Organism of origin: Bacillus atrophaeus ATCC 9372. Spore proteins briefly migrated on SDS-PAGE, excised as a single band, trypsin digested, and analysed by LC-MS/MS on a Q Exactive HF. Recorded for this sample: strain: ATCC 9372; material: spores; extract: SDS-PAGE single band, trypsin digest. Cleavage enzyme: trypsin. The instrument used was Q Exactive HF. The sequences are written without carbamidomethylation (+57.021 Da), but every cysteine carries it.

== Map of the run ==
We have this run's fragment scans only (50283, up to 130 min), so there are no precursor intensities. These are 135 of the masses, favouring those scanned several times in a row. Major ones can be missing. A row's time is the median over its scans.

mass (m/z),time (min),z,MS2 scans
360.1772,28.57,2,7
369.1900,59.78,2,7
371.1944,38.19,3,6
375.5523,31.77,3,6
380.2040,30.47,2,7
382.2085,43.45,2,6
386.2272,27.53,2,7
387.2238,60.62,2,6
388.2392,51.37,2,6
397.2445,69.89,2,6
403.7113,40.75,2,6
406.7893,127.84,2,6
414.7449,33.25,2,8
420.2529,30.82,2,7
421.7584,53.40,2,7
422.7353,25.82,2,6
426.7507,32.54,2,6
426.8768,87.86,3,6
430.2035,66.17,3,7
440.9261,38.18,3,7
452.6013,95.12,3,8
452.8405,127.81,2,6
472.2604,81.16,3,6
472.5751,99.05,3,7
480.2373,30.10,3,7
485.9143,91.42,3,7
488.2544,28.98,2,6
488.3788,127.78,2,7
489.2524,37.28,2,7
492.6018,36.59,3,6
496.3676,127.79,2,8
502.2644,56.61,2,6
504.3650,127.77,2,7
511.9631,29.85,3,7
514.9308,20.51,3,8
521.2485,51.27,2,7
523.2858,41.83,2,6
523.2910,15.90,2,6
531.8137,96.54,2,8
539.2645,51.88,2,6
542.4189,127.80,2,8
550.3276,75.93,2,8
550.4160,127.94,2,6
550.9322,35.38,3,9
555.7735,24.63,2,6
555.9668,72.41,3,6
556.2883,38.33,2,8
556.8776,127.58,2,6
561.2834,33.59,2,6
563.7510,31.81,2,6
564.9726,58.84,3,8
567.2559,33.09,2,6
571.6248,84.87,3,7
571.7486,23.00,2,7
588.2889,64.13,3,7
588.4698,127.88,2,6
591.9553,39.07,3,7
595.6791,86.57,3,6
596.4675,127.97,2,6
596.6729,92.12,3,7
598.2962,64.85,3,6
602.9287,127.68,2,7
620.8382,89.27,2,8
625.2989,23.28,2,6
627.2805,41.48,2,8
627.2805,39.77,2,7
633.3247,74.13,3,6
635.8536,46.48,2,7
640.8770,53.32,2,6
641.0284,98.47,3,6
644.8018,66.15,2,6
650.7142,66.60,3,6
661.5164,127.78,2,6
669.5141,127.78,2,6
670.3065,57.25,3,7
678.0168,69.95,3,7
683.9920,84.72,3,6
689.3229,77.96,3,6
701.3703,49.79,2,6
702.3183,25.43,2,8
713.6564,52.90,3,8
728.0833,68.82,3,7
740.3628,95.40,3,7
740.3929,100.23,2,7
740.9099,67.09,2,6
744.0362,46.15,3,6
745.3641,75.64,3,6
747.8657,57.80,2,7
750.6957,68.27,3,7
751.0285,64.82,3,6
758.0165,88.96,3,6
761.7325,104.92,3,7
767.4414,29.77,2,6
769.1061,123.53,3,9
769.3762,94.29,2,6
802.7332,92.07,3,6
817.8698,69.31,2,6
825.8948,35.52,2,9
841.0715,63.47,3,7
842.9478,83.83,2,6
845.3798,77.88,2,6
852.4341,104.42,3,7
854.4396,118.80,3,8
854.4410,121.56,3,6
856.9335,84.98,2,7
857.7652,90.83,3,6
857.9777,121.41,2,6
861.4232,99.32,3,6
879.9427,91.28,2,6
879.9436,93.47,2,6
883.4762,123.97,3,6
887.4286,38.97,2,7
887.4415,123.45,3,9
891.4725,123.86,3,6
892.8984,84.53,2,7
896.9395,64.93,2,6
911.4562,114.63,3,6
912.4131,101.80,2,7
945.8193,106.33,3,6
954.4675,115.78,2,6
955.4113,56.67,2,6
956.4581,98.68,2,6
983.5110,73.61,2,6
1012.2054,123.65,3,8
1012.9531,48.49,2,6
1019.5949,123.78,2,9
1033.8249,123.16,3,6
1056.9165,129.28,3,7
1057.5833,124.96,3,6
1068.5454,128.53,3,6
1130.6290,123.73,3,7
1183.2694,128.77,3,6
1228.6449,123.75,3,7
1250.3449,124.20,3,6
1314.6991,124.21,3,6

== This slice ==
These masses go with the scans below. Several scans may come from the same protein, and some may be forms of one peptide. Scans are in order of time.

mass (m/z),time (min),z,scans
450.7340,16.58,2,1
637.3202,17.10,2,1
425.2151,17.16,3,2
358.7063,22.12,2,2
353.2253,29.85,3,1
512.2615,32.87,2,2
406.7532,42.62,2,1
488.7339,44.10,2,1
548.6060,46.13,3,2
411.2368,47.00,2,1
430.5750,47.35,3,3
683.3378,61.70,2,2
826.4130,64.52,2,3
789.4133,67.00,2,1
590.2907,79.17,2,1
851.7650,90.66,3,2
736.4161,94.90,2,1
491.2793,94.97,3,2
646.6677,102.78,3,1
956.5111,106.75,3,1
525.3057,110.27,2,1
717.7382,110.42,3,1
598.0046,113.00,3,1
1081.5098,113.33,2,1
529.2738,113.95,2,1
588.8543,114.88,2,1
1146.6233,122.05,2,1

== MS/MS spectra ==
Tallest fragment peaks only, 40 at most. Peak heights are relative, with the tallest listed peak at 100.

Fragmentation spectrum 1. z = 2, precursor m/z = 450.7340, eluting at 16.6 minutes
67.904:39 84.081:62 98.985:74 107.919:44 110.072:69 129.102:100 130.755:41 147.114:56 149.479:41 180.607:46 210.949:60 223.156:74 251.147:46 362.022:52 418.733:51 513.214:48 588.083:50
Fragment assignments:
84.081  Imm-K-NH3
110.072  Imm-H
129.102  y1-H2O
147.114  y1
223.156  a2
251.147  b2
418.733  precursor-CH4SO^2
513.214  b4
Suggested sequence: HIM(+15.99)DIQK (0.98)
Protein: Multifunctional fusion protein (secD, A0ABN3ZG29)

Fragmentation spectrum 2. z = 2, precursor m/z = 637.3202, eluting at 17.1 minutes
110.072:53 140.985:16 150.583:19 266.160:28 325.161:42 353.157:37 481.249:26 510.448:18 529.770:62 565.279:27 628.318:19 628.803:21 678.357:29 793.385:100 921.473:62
Fragment assignments:
110.072  Imm-H
266.160  int. HK
325.161  a4
353.157  b4
481.249  b5
529.770  y9^2
565.279  y5
628.318  precursor-H2O^2
628.803  precursor-NH3^2
678.357  y6
793.385  y7
921.473  y8
Suggested sequence: SGAHKDIMSATR (0.90)
Protein: Signal peptide peptidase (BATR1942_12500, A0ABM5M090)

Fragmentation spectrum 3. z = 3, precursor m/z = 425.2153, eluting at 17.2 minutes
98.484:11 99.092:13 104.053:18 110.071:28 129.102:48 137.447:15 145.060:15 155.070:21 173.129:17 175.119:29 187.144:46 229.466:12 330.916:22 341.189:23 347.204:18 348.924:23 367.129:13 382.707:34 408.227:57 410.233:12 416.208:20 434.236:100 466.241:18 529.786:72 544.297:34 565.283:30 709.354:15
Fragment assignments:
104.053  Imm-M
110.071  Imm-H
145.060  b2
175.119  y1
347.204  y3
434.236  y4
565.283  y5
709.354  b7
Suggested sequence: SGAHKDIMSATR (0.90)
Protein: Signal peptide peptidase (BATR1942_12500, A0ABM5M090)

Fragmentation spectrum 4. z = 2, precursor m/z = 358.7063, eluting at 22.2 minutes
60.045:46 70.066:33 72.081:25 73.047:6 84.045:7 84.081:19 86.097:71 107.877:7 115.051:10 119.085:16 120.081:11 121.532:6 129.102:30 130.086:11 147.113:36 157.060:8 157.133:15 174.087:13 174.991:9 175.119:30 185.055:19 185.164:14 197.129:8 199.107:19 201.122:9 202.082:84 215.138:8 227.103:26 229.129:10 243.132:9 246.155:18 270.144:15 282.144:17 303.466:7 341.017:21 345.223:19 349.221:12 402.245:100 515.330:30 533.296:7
Fragment assignments:
60.045  a1
72.081  Imm-V
86.097  Imm-L/I
174.087  a2
175.119  y1
185.055  b2-NH3
202.082  b2
229.129  y2-NH3
246.155  y2
345.223  y3
402.245  y4
515.330  y5
Suggested sequence: SNIGVAR (0.99)
Protein: Multifunctional fusion protein (secD, A0ABN3ZG29)

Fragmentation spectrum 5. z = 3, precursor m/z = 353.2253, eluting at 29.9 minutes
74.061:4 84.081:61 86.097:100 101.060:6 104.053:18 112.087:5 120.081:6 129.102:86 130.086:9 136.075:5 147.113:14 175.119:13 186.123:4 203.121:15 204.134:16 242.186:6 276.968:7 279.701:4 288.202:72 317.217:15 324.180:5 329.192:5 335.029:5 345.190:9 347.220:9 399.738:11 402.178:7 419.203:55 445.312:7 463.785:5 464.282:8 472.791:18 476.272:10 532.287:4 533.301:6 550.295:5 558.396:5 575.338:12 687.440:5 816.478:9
Fragment assignments:
74.061  y1^2
84.081  Imm-K-NH3
86.097  Imm-L/I
129.102  y1-H2O
130.086  y1-NH3
147.113  y1
186.123  y2-H2O
204.134  y2
242.186  b2
279.701  y5^2
317.217  y3
347.220  precursor-H2O^3
399.738  y7-H2O^2
445.312  y4
463.785  y8-H2O^2
464.282  y8-NH3^2
472.791  y8^2
558.396  y5
687.440  y6
816.478  y7
Suggested sequence: IKEELKLGK (0.99)
Protein: Multifunctional fusion protein (secD, A0ABN3ZG29)

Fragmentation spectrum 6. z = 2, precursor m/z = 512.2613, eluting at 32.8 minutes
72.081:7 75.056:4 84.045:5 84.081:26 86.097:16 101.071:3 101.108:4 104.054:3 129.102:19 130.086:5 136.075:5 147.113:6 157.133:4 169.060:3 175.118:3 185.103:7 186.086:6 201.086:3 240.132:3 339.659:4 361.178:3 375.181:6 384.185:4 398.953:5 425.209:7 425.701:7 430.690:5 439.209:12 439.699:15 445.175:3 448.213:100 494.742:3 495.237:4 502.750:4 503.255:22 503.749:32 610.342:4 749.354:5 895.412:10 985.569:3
Fragment assignments: none made
Suggested sequence: no confident match

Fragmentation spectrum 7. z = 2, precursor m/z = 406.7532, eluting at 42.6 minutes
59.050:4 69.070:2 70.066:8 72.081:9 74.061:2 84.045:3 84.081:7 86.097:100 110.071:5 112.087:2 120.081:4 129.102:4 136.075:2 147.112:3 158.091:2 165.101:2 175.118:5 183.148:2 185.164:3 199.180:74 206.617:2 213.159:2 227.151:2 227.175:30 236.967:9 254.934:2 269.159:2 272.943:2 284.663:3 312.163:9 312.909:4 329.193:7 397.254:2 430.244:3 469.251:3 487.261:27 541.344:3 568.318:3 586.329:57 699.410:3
Fragment assignments:
70.066  Imm-P
84.045  Imm-E-H2O
84.081  Imm-K-NH3
86.097  Imm-L/I
112.087  Imm-R-NH3
158.091  y1-NH3
175.118  y1
312.163  y3-NH3
329.193  y3
541.344  b5
699.410  y6
Suggested sequence: IKELGPR (0.85)
Protein: RNA polymerase sigma factor SigB (BATR1942_21105, A0ABM5M4L9)

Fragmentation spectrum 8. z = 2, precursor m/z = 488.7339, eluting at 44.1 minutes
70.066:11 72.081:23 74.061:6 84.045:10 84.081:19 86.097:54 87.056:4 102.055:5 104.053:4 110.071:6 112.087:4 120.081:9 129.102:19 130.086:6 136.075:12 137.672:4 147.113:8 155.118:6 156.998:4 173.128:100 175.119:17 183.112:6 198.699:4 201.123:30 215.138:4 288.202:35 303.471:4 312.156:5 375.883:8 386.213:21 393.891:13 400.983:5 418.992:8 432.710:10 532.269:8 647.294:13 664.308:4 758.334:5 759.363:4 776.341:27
Fragment assignments:
84.045  Imm-E-H2O
86.097  Imm-L/I
102.055  Imm-E
112.087  Imm-R-NH3
173.128  a2
175.119  y1
183.112  b2-H2O
201.123  b2
288.202  y2
312.156  b3-H2O
532.269  y4
647.294  y5
758.334  y6-H2O
776.341  y6
Suggested sequence: SLEDEDIR (0.99)
Protein: Anti-sigma F factor antagonist (BATR1942_10015, A0ABN3Z9X7)

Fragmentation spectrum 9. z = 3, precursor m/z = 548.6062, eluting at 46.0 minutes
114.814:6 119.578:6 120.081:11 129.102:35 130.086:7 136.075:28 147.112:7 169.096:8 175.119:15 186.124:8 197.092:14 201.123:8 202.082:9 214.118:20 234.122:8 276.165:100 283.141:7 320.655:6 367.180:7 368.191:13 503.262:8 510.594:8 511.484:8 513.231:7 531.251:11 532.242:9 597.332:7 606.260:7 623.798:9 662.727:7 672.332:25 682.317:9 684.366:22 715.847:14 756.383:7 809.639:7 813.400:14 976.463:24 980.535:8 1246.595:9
Fragment assignments:
129.102  y1-H2O
130.086  y1-NH3
136.075  Imm-Y
147.112  y1
186.124  a2
197.092  b2-NH3
214.118  b2
283.141  b3-H2O
368.191  int. PGGGV
531.251  int. PGGGVY
597.332  y5
623.798  y12^2
672.332  y13^2
684.366  y6
715.847  y14^2
813.400  y7
976.463  y8
1246.595  y12
Suggested sequence: VNSPGGGVYESAEIHK (0.99)
Protein: Signal peptide peptidase (BATR1942_12500, A0ABM5M090)

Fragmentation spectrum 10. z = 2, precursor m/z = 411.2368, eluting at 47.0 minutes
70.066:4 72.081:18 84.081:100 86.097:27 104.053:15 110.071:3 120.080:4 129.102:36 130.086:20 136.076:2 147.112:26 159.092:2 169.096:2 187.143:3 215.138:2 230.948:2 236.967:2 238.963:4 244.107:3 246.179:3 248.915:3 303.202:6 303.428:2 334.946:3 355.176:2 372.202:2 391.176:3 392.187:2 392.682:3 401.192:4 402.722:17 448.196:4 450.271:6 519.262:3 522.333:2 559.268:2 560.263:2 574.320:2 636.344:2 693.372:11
Fragment assignments:
72.081  Imm-V
84.081  Imm-K-NH3
120.080  Imm-F
129.102  y1-H2O
130.086  y1-NH3
147.112  y1
159.092  Imm-W
169.096  b2-NH3
246.179  y2
303.202  y3
355.176  b3-NH3
372.202  b3
391.176  int. GWF
402.722  precursor-NH3^2
448.196  int. GWFG
450.271  y4
519.262  b4
559.268  b5-NH3
636.344  y5
693.372  y6
Suggested sequence: KGWFGVK (0.99)
Protein: Multifunctional fusion protein (secD, A0ABN3ZG29)

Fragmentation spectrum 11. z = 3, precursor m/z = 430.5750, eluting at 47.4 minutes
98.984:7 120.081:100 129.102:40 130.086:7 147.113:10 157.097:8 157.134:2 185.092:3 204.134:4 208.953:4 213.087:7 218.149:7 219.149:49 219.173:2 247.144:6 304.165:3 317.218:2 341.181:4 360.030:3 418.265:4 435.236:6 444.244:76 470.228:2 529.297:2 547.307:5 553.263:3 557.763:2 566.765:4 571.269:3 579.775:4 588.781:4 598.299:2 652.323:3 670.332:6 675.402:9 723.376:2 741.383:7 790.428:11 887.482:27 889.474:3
Fragment assignments:
120.081  Imm-F
129.102  y1-H2O
130.086  y1-NH3
147.113  y1
157.097  int. VG
185.092  int. PD-CO
213.087  int. PD
218.149  y2
219.149  a2
247.144  b2
304.165  b3
317.218  y3
341.181  int. PDK
418.265  y4
435.236  y8-H2O^2
444.244  y8^2
529.297  y5-H2O
547.307  y5
571.269  int. PDKET
675.402  y6
790.428  y7
887.482  y8
Suggested sequence: FVGVPDKETVAK (0.99)
Protein: Multifunctional fusion protein (secD, A0ABN3ZG29)

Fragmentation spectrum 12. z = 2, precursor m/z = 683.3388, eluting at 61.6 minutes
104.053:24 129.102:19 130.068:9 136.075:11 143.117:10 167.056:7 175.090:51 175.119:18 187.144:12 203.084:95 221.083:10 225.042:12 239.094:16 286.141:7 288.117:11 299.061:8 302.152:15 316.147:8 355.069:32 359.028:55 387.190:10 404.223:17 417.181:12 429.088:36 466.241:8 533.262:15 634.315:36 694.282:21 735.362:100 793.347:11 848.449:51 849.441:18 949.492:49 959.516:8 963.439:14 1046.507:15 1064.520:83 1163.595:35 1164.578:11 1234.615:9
Fragment assignments:
104.053  Imm-M
175.090  a2
175.119  y1
203.084  b2
286.141  int. AVD
302.152  b3
316.147  int. VDT
387.190  int. AVDT
404.223  y3
417.181  b4
466.241  y8-H2O^2
533.262  y4
634.315  y5
735.362  y6
848.449  y7
949.492  y8
1046.507  y9-H2O
1064.520  y9
1163.595  y10
1234.615  y11
Suggested sequence: MAVDTLTTETQR (0.99)
Protein: RNA polymerase sigma factor SigB (BATR1942_21105, A0ABM5M4L9)

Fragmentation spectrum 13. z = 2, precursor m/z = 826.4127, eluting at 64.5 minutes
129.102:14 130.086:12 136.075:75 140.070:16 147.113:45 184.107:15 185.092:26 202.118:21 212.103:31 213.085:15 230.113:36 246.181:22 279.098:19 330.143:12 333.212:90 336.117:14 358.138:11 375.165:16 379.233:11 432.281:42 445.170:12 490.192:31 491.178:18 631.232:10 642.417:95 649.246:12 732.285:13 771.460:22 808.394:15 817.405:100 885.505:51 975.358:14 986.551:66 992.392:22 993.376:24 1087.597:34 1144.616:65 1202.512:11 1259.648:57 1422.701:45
Fragment assignments:
129.102  y1-H2O
130.086  y1-NH3
136.075  Imm-Y
147.113  y1
202.118  a2
212.103  b2-H2O
213.085  b2-NH3
230.113  b2
246.181  y2
279.098  int. YD
333.212  y3
336.117  int. YDG
375.165  b3-H2O
432.281  y4
490.192  b4-H2O
491.178  b4-NH3
642.417  y6
649.246  b6-NH3
771.460  y7
817.405  precursor-H2O^2
885.505  y8
986.551  y9
992.392  b9-H2O
993.376  b9-NH3
1087.597  y10
1144.616  y11
1259.648  y12
1422.701  y13
Suggested sequence: QTYDGTTNEPIVSVK (0.99)
Protein: Multifunctional fusion protein (secD, A0ABN3ZG29)

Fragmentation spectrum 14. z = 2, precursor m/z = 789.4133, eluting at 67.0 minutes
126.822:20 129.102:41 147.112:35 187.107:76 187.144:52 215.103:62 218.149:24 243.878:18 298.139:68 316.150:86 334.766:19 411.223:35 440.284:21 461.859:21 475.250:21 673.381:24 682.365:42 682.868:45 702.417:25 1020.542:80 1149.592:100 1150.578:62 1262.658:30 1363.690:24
Fragment assignments:
129.102  y1-H2O
147.112  y1
187.107  a2
215.103  b2
218.149  y2
298.139  b3-H2O
316.150  b3
411.223  b4-H2O
475.250  y4
682.365  y12^2
682.868  y12^2+i
702.417  y6
1020.542  y9
1149.592  y10
1262.658  y11
Suggested sequence: DVTIEGNFKVQEAK (0.99)
Protein: Multifunctional fusion protein (secD, A0ABN3ZG29)

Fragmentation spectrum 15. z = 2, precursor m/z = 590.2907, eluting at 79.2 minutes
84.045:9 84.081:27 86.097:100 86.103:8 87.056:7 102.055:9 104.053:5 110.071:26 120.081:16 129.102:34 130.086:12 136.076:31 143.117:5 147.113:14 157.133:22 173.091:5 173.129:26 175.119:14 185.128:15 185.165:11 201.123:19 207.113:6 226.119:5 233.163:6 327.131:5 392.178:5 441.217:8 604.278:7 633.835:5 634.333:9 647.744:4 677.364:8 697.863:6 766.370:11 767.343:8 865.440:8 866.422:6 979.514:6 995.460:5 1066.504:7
Fragment assignments:
84.045  Imm-E-H2O
84.081  Imm-K-NH3
86.097  Imm-L/I
102.055  Imm-E
104.053  Imm-M
129.102  y1-H2O
130.086  y1-NH3
136.076  Imm-Y
147.113  y1
157.133  a2
185.128  b2
441.217  y3
604.278  y4
767.343  y5
866.422  y6
995.460  y7
1066.504  y8
Suggested sequence: IAEVYYYMK (0.99)
Protein: RapI (BATR1942_01315, A0ABN3ZAT4)

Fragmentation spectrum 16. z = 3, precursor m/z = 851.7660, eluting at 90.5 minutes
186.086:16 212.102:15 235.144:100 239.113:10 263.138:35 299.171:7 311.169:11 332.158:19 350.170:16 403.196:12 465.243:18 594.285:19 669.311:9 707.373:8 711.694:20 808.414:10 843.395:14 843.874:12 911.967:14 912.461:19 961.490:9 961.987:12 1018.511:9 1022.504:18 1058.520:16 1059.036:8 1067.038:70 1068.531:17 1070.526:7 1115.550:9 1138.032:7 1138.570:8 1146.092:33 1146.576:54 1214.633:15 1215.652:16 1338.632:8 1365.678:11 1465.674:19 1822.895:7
Fragment assignments:
212.102  int. PN
235.144  a2
263.138  b2
311.169  int. PNV
332.158  b3-H2O
350.170  b3
403.196  b4-H2O
465.243  y4
594.285  y5
707.373  y6
808.414  y7
911.967  y16^2
912.461  y16^2+i
961.490  y17^2
961.987  y17^2+i
1018.511  y18^2
1022.504  y9
1058.520  y19-NH3^2
1067.038  y19^2
1146.092  y21^2
1365.678  y12
1822.895  y16
Suggested sequence: YVSAPNVSQELNTKDVTIEGNFK (0.99)
Protein: Multifunctional fusion protein (secD, A0ABN3ZG29)

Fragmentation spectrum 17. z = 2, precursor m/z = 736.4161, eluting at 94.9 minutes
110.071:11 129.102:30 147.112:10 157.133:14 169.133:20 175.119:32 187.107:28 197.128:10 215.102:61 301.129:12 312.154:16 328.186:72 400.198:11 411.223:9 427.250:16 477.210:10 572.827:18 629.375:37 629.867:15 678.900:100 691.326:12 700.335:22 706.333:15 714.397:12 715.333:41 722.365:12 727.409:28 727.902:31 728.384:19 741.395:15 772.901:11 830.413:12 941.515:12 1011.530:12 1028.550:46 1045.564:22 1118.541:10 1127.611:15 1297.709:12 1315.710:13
Fragment assignments:
175.119  y1
187.107  a2
215.102  b2
328.186  b3
427.250  b4
572.827  y10^2
629.375  y5
678.900  y12^2
714.397  b7
727.409  precursor-H2O^2
727.902  precursor-NH3^2
741.395  y6-NH3
941.515  y8-NH3
1028.550  y9-NH3
1045.564  y9
1127.611  y10-NH3
1297.709  b12
Suggested sequence: DVLVSTVEALNRR (0.99)
Protein: Multifunctional fusion protein (secD, A0ABN3ZG29)

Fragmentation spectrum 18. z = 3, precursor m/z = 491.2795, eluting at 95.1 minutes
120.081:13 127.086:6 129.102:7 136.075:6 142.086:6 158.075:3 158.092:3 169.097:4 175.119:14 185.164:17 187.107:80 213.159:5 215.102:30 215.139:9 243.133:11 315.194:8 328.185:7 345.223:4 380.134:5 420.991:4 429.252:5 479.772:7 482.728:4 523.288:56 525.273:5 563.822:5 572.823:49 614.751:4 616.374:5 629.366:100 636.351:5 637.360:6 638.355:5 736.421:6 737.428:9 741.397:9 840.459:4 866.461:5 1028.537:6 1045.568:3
Same neutral mass as scan 17, at another charge and at about the same time. The peaks in common include that scan's b2, b3, y1, y9 and y10^2.
Fragment assignments:
158.092  y1-NH3
175.119  y1
185.164  int. VL-CO
187.107  a2
213.159  int. VL
215.102  b2
315.194  y5^2
328.185  b3
429.252  y7^2
479.772  y8^2
523.288  y9^2
563.822  y10-H2O^2
572.823  y10^2
629.366  y11^2
741.397  y6-NH3
840.459  y7-NH3
1028.537  y9-NH3
1045.568  y9
Suggested sequence: DVLVSTVEALNRR (0.99)
Protein: Multifunctional fusion protein (secD, A0ABN3ZG29)

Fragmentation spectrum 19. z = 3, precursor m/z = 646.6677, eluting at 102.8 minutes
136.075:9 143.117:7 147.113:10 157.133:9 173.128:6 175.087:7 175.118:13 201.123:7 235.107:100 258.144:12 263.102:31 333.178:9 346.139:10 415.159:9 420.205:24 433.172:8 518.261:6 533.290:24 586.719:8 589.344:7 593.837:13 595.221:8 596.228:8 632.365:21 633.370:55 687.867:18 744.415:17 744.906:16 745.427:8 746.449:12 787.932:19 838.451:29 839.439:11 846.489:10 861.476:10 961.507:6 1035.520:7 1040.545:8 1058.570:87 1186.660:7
Fragment assignments:
147.113  y1
173.128  int. SL-CO
201.123  int. SL
235.107  a2
258.144  y2-H2O
263.102  b2
333.178  y3
346.139  b3-H2O
420.205  y4
433.172  b4-H2O
533.290  y5
593.837  y11^2
632.365  y6
687.867  y13^2
744.415  y14^2
787.932  y15^2
838.451  y16^2
846.489  y8
961.507  y9
1040.545  y10-H2O
1058.570  y10
1186.660  y11
Suggested sequence: DFTSLGMKPDTIVLSGEK (0.99)
Protein: Multifunctional fusion protein (secD, A0ABN3ZG29)

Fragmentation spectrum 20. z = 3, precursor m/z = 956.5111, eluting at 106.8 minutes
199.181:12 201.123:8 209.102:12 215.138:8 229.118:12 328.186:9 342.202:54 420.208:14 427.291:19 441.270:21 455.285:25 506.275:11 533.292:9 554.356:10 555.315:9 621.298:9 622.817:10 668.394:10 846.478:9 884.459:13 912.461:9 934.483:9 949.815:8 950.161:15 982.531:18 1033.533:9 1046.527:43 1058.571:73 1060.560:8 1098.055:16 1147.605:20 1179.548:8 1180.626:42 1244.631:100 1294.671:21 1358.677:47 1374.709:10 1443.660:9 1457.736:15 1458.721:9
Fragment assignments:
215.138  b2
420.208  y4
427.291  int. TIVL
533.292  y5
846.478  y8
884.459  y24^3
949.815  precursor-H2O^3
950.161  precursor-NH3^3
1033.533  y19^2
1058.571  y10
1098.055  y20^2
1147.605  y21^2
1374.709  y13
Suggested sequence: LTTQQVEKDFTSLGMKPDTIVLSGEK isolated at M+2 (0.90)
Protein: Multifunctional fusion protein (secD, A0ABN3ZG29)

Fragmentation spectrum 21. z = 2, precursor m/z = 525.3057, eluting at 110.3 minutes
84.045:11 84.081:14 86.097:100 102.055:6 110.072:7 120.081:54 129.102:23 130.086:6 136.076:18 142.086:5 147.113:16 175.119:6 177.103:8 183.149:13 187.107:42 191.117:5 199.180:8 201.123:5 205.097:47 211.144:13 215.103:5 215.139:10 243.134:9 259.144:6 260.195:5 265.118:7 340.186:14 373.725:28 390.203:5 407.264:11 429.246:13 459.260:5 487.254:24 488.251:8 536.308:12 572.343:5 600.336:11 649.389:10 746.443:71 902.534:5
Fragment assignments:
84.045  Imm-E-H2O
84.081  Imm-K-NH3
86.097  Imm-L/I
102.055  Imm-E
120.081  Imm-F
129.102  y1-H2O
130.086  y1-NH3
147.113  y1
177.103  a2
183.149  int. PI-CO
205.097  b2
211.144  int. PI
215.139  int. IE-CO
243.134  int. IE
260.195  y2
340.186  int. PIE
373.725  y6^2
390.203  int. IEF
407.264  y3
487.254  int. PIEF
536.308  y4
600.336  int. PIEFL
649.389  y5
746.443  y6
902.534  y8
Suggested sequence: FGVPIEFLK (0.99)
Protein: Glycosyl transferase (General stress protein) (BATR1942_17150, A0ABM5M2L6)

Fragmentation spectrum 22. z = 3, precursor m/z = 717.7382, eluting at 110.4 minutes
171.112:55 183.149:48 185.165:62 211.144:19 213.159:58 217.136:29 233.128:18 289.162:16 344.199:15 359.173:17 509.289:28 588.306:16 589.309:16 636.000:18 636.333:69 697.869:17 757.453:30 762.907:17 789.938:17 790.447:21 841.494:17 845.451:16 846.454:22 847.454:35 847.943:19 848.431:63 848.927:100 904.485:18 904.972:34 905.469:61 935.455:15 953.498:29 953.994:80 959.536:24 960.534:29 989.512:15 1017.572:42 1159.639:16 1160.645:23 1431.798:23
Fragment assignments: none made
Suggested sequence: no peptide assigned

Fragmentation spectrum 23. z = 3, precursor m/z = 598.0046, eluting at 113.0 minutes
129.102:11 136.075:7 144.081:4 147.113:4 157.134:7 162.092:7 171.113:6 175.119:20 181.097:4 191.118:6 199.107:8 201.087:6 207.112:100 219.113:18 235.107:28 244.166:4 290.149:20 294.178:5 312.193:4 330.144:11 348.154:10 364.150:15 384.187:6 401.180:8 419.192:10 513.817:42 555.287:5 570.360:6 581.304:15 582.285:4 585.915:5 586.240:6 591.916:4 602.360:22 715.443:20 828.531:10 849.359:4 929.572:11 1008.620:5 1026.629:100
Fragment assignments:
171.113  int. IG
175.119  y1
181.097  int. PT-H2O
191.118  int. AF-CO
199.107  int. PT
201.087  int. EA
207.112  a2
219.113  int. AF
235.107  b2
290.149  int. AFA
294.178  int. IPT-H2O
312.193  int. IPT
330.144  int. FEA-H2O
348.154  int. FEA
364.150  b3
419.192  int. EAFA
513.817  y9^2
570.360  y10^2
602.360  y5
715.443  y6
828.531  y7
929.572  y8
1008.620  y9-H2O
1026.629  y9
Suggested sequence: SFEAFAIPTIIGEIKR (0.99)
Protein: RNA polymerase sigma factor SigB (BATR1942_21105, A0ABM5M4L9)

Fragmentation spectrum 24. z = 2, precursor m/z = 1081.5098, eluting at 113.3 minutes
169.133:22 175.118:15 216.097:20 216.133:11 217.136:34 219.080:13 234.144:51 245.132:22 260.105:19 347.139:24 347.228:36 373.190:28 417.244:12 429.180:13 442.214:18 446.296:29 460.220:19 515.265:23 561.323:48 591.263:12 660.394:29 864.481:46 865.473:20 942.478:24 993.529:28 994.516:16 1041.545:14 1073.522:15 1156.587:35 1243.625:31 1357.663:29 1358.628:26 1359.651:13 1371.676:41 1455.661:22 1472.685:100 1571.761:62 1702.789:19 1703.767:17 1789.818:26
Fragment assignments:
216.097  int. QS
216.133  y2-H2O
217.136  a2
219.080  int. SM
234.144  y2
245.132  b2
260.105  int. MQ
347.139  int. MQS
347.228  y3
373.190  b3
442.214  b4-H2O
446.296  y4
460.220  b4
561.323  y5
591.263  b5
660.394  y6
864.481  y8
993.529  y9
1156.587  y10
1243.625  y11
1357.663  y12
1455.661  y13-NH3
1472.685  y13
1571.761  y14
1702.789  y15
1789.818  y16
Suggested sequence: IMQSMVDNSYEGFVDVISK (0.99)
Protein: Signal peptide peptidase (BATR1942_12500, A0ABM5M090)

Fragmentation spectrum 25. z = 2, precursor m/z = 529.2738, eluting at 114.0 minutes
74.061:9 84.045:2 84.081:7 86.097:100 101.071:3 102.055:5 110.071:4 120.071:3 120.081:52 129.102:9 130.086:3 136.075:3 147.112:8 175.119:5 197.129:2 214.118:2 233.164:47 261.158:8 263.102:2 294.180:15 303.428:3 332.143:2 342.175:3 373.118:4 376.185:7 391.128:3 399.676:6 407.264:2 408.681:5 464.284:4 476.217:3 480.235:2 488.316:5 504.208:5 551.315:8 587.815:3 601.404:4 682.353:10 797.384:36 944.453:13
Fragment assignments:
84.081  Imm-K-NH3
86.097  Imm-L/I
120.081  Imm-F
129.102  y1-H2O
130.086  y1-NH3
147.112  y1
233.164  a2
261.158  b2
263.102  int. FD
294.180  y2
376.185  b3
391.128  int. DMSG
407.264  y3
464.284  y4
551.315  y5
682.353  y6
797.384  y7
944.453  y8
Suggested sequence: LFDMSGLFK (0.99)
Protein: Anti-sigma F factor antagonist (BATR1942_10015, A0ABN3Z9X7)

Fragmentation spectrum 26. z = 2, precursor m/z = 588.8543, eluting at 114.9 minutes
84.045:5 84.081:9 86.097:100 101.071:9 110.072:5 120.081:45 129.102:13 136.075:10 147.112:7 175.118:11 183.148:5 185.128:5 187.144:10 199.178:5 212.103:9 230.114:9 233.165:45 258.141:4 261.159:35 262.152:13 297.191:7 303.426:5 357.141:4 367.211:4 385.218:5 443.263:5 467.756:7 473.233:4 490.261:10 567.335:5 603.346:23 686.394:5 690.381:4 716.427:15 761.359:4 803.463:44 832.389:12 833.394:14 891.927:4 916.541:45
Fragment assignments:
84.045  Imm-E-H2O
86.097  Imm-L/I
120.081  Imm-F
175.118  y1
233.165  a2
261.159  b2
262.152  y2
443.263  b4-H2O
473.233  y4-NH3
490.261  y4
603.346  y5
716.427  y6
803.463  y7
916.541  y8
Suggested sequence: FLLSLLVESR (0.99)
Protein: Multifunctional fusion protein (secD, A0ABN3ZG29)

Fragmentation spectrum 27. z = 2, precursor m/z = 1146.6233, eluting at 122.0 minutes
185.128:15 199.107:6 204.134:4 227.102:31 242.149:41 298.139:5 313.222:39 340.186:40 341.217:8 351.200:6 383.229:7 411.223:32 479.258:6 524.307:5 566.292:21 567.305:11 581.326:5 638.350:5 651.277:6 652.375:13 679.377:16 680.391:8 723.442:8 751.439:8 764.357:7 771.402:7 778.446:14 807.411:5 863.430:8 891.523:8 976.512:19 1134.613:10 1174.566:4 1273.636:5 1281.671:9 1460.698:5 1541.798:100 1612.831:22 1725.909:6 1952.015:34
Fragment assignments:
185.128  b2
199.107  int. PE-CO
204.134  y2
227.102  int. PE
242.149  b3
313.222  a4
340.186  int. PEL
341.217  b4
351.200  y3
411.223  int. PELA
479.258  y5
566.292  y6
567.305  b6
651.277  int. PYFNE
679.377  y7
680.391  b7
723.442  a8
751.439  b8
764.357  int. PYFNEI
771.402  y14^2
778.446  y8
891.523  y9
976.512  y18^2
1134.613  y11
1281.671  y12
1541.798  y14
1612.831  y15
1725.909  y16
1952.015  y18
Suggested sequence: LAGVPELAPYFNEIVISGAFGK (0.99)
Protein: Phosphoserine phosphatase (BATR1942_12250, A0ABN3ZGJ0)

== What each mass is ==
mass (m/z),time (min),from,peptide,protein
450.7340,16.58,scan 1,HIM(+15.99)DIQK,secD
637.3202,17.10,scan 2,SGAHKDIMSATR,Signal peptide peptidase (A0ABM5M090)
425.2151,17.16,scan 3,SGAHKDIMSATR,Signal peptide peptidase (A0ABM5M090)
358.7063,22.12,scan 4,SNIGVAR,secD
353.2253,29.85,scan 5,IKEELKLGK,secD
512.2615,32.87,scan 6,not assigned,-
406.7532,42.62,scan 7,IKELGPR,RNA polymerase sigma factor SigB (A0ABM5M4L9)
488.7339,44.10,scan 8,SLEDEDIR,Anti-sigma F factor antagonist (A0ABN3Z9X7)
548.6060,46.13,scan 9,VNSPGGGVYESAEIHK,Signal peptide peptidase (A0ABM5M090)
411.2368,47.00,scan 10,KGWFGVK,secD
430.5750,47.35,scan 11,FVGVPDKETVAK,secD
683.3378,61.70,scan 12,MAVDTLTTETQR,RNA polymerase sigma factor SigB (A0ABM5M4L9)
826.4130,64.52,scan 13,QTYDGTTNEPIVSVK,secD
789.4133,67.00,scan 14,DVTIEGNFKVQEAK,secD
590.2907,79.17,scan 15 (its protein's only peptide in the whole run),IAEVYYYMK,RapI (A0ABN3ZAT4) (rests on one peptide)
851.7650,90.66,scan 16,YVSAPNVSQELNTKDVTIEGNFK,secD
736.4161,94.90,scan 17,DVLVSTVEALNRR,secD
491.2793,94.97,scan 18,DVLVSTVEALNRR,secD
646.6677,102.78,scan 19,DFTSLGMKPDTIVLSGEK,secD
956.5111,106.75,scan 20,LTTQQVEKDFTSLGMKPDTIVLSGEK isolated at M+2,secD
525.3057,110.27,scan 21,FGVPIEFLK,Glycosyl transferase (General stress protein) (A0ABM5M2L6)
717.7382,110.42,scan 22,not assigned,-
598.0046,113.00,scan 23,SFEAFAIPTIIGEIKR,RNA polymerase sigma factor SigB (A0ABM5M4L9)
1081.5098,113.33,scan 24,IMQSMVDNSYEGFVDVISK,Signal peptide peptidase (A0ABM5M090)
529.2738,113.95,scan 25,LFDMSGLFK,Anti-sigma F factor antagonist (A0ABN3Z9X7)
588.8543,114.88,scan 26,FLLSLLVESR,secD
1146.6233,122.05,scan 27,LAGVPELAPYFNEIVISGAFGK,Phosphoserine phosphatase (A0ABN3ZGJ0)

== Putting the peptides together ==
- Scans 1, 4, 5, 10, 11, 13, 14, 16, 17, 18, 19, 20 and 26: 12 peptides of Multifunctional fusion protein (secD, A0ABN3ZG29). These scans cover residues 59-71, 136-150, 196-223, 332-340, 403-412, 418-424, 427-433 and 496-540 of its 739 residues.
- Scans 2, 3, 9 and 24: 3 peptides of Signal peptide peptidase (BATR1942_12500, A0ABM5M090). These scans cover residues 108-123, 194-205 and 214-232 of its 334 residues.
- Scans 7, 12 and 23: 3 peptides of RNA polymerase sigma factor SigB (BATR1942_21105, A0ABM5M4L9). These scans cover residues 81-96, 111-117 and 120-131 of its 262 residues.
- Scans 8 and 25: 2 peptides of Anti-sigma F factor antagonist (BATR1942_10015, A0ABN3Z9X7). These scans cover residues 37-44 and 90-98 of its 117 residues.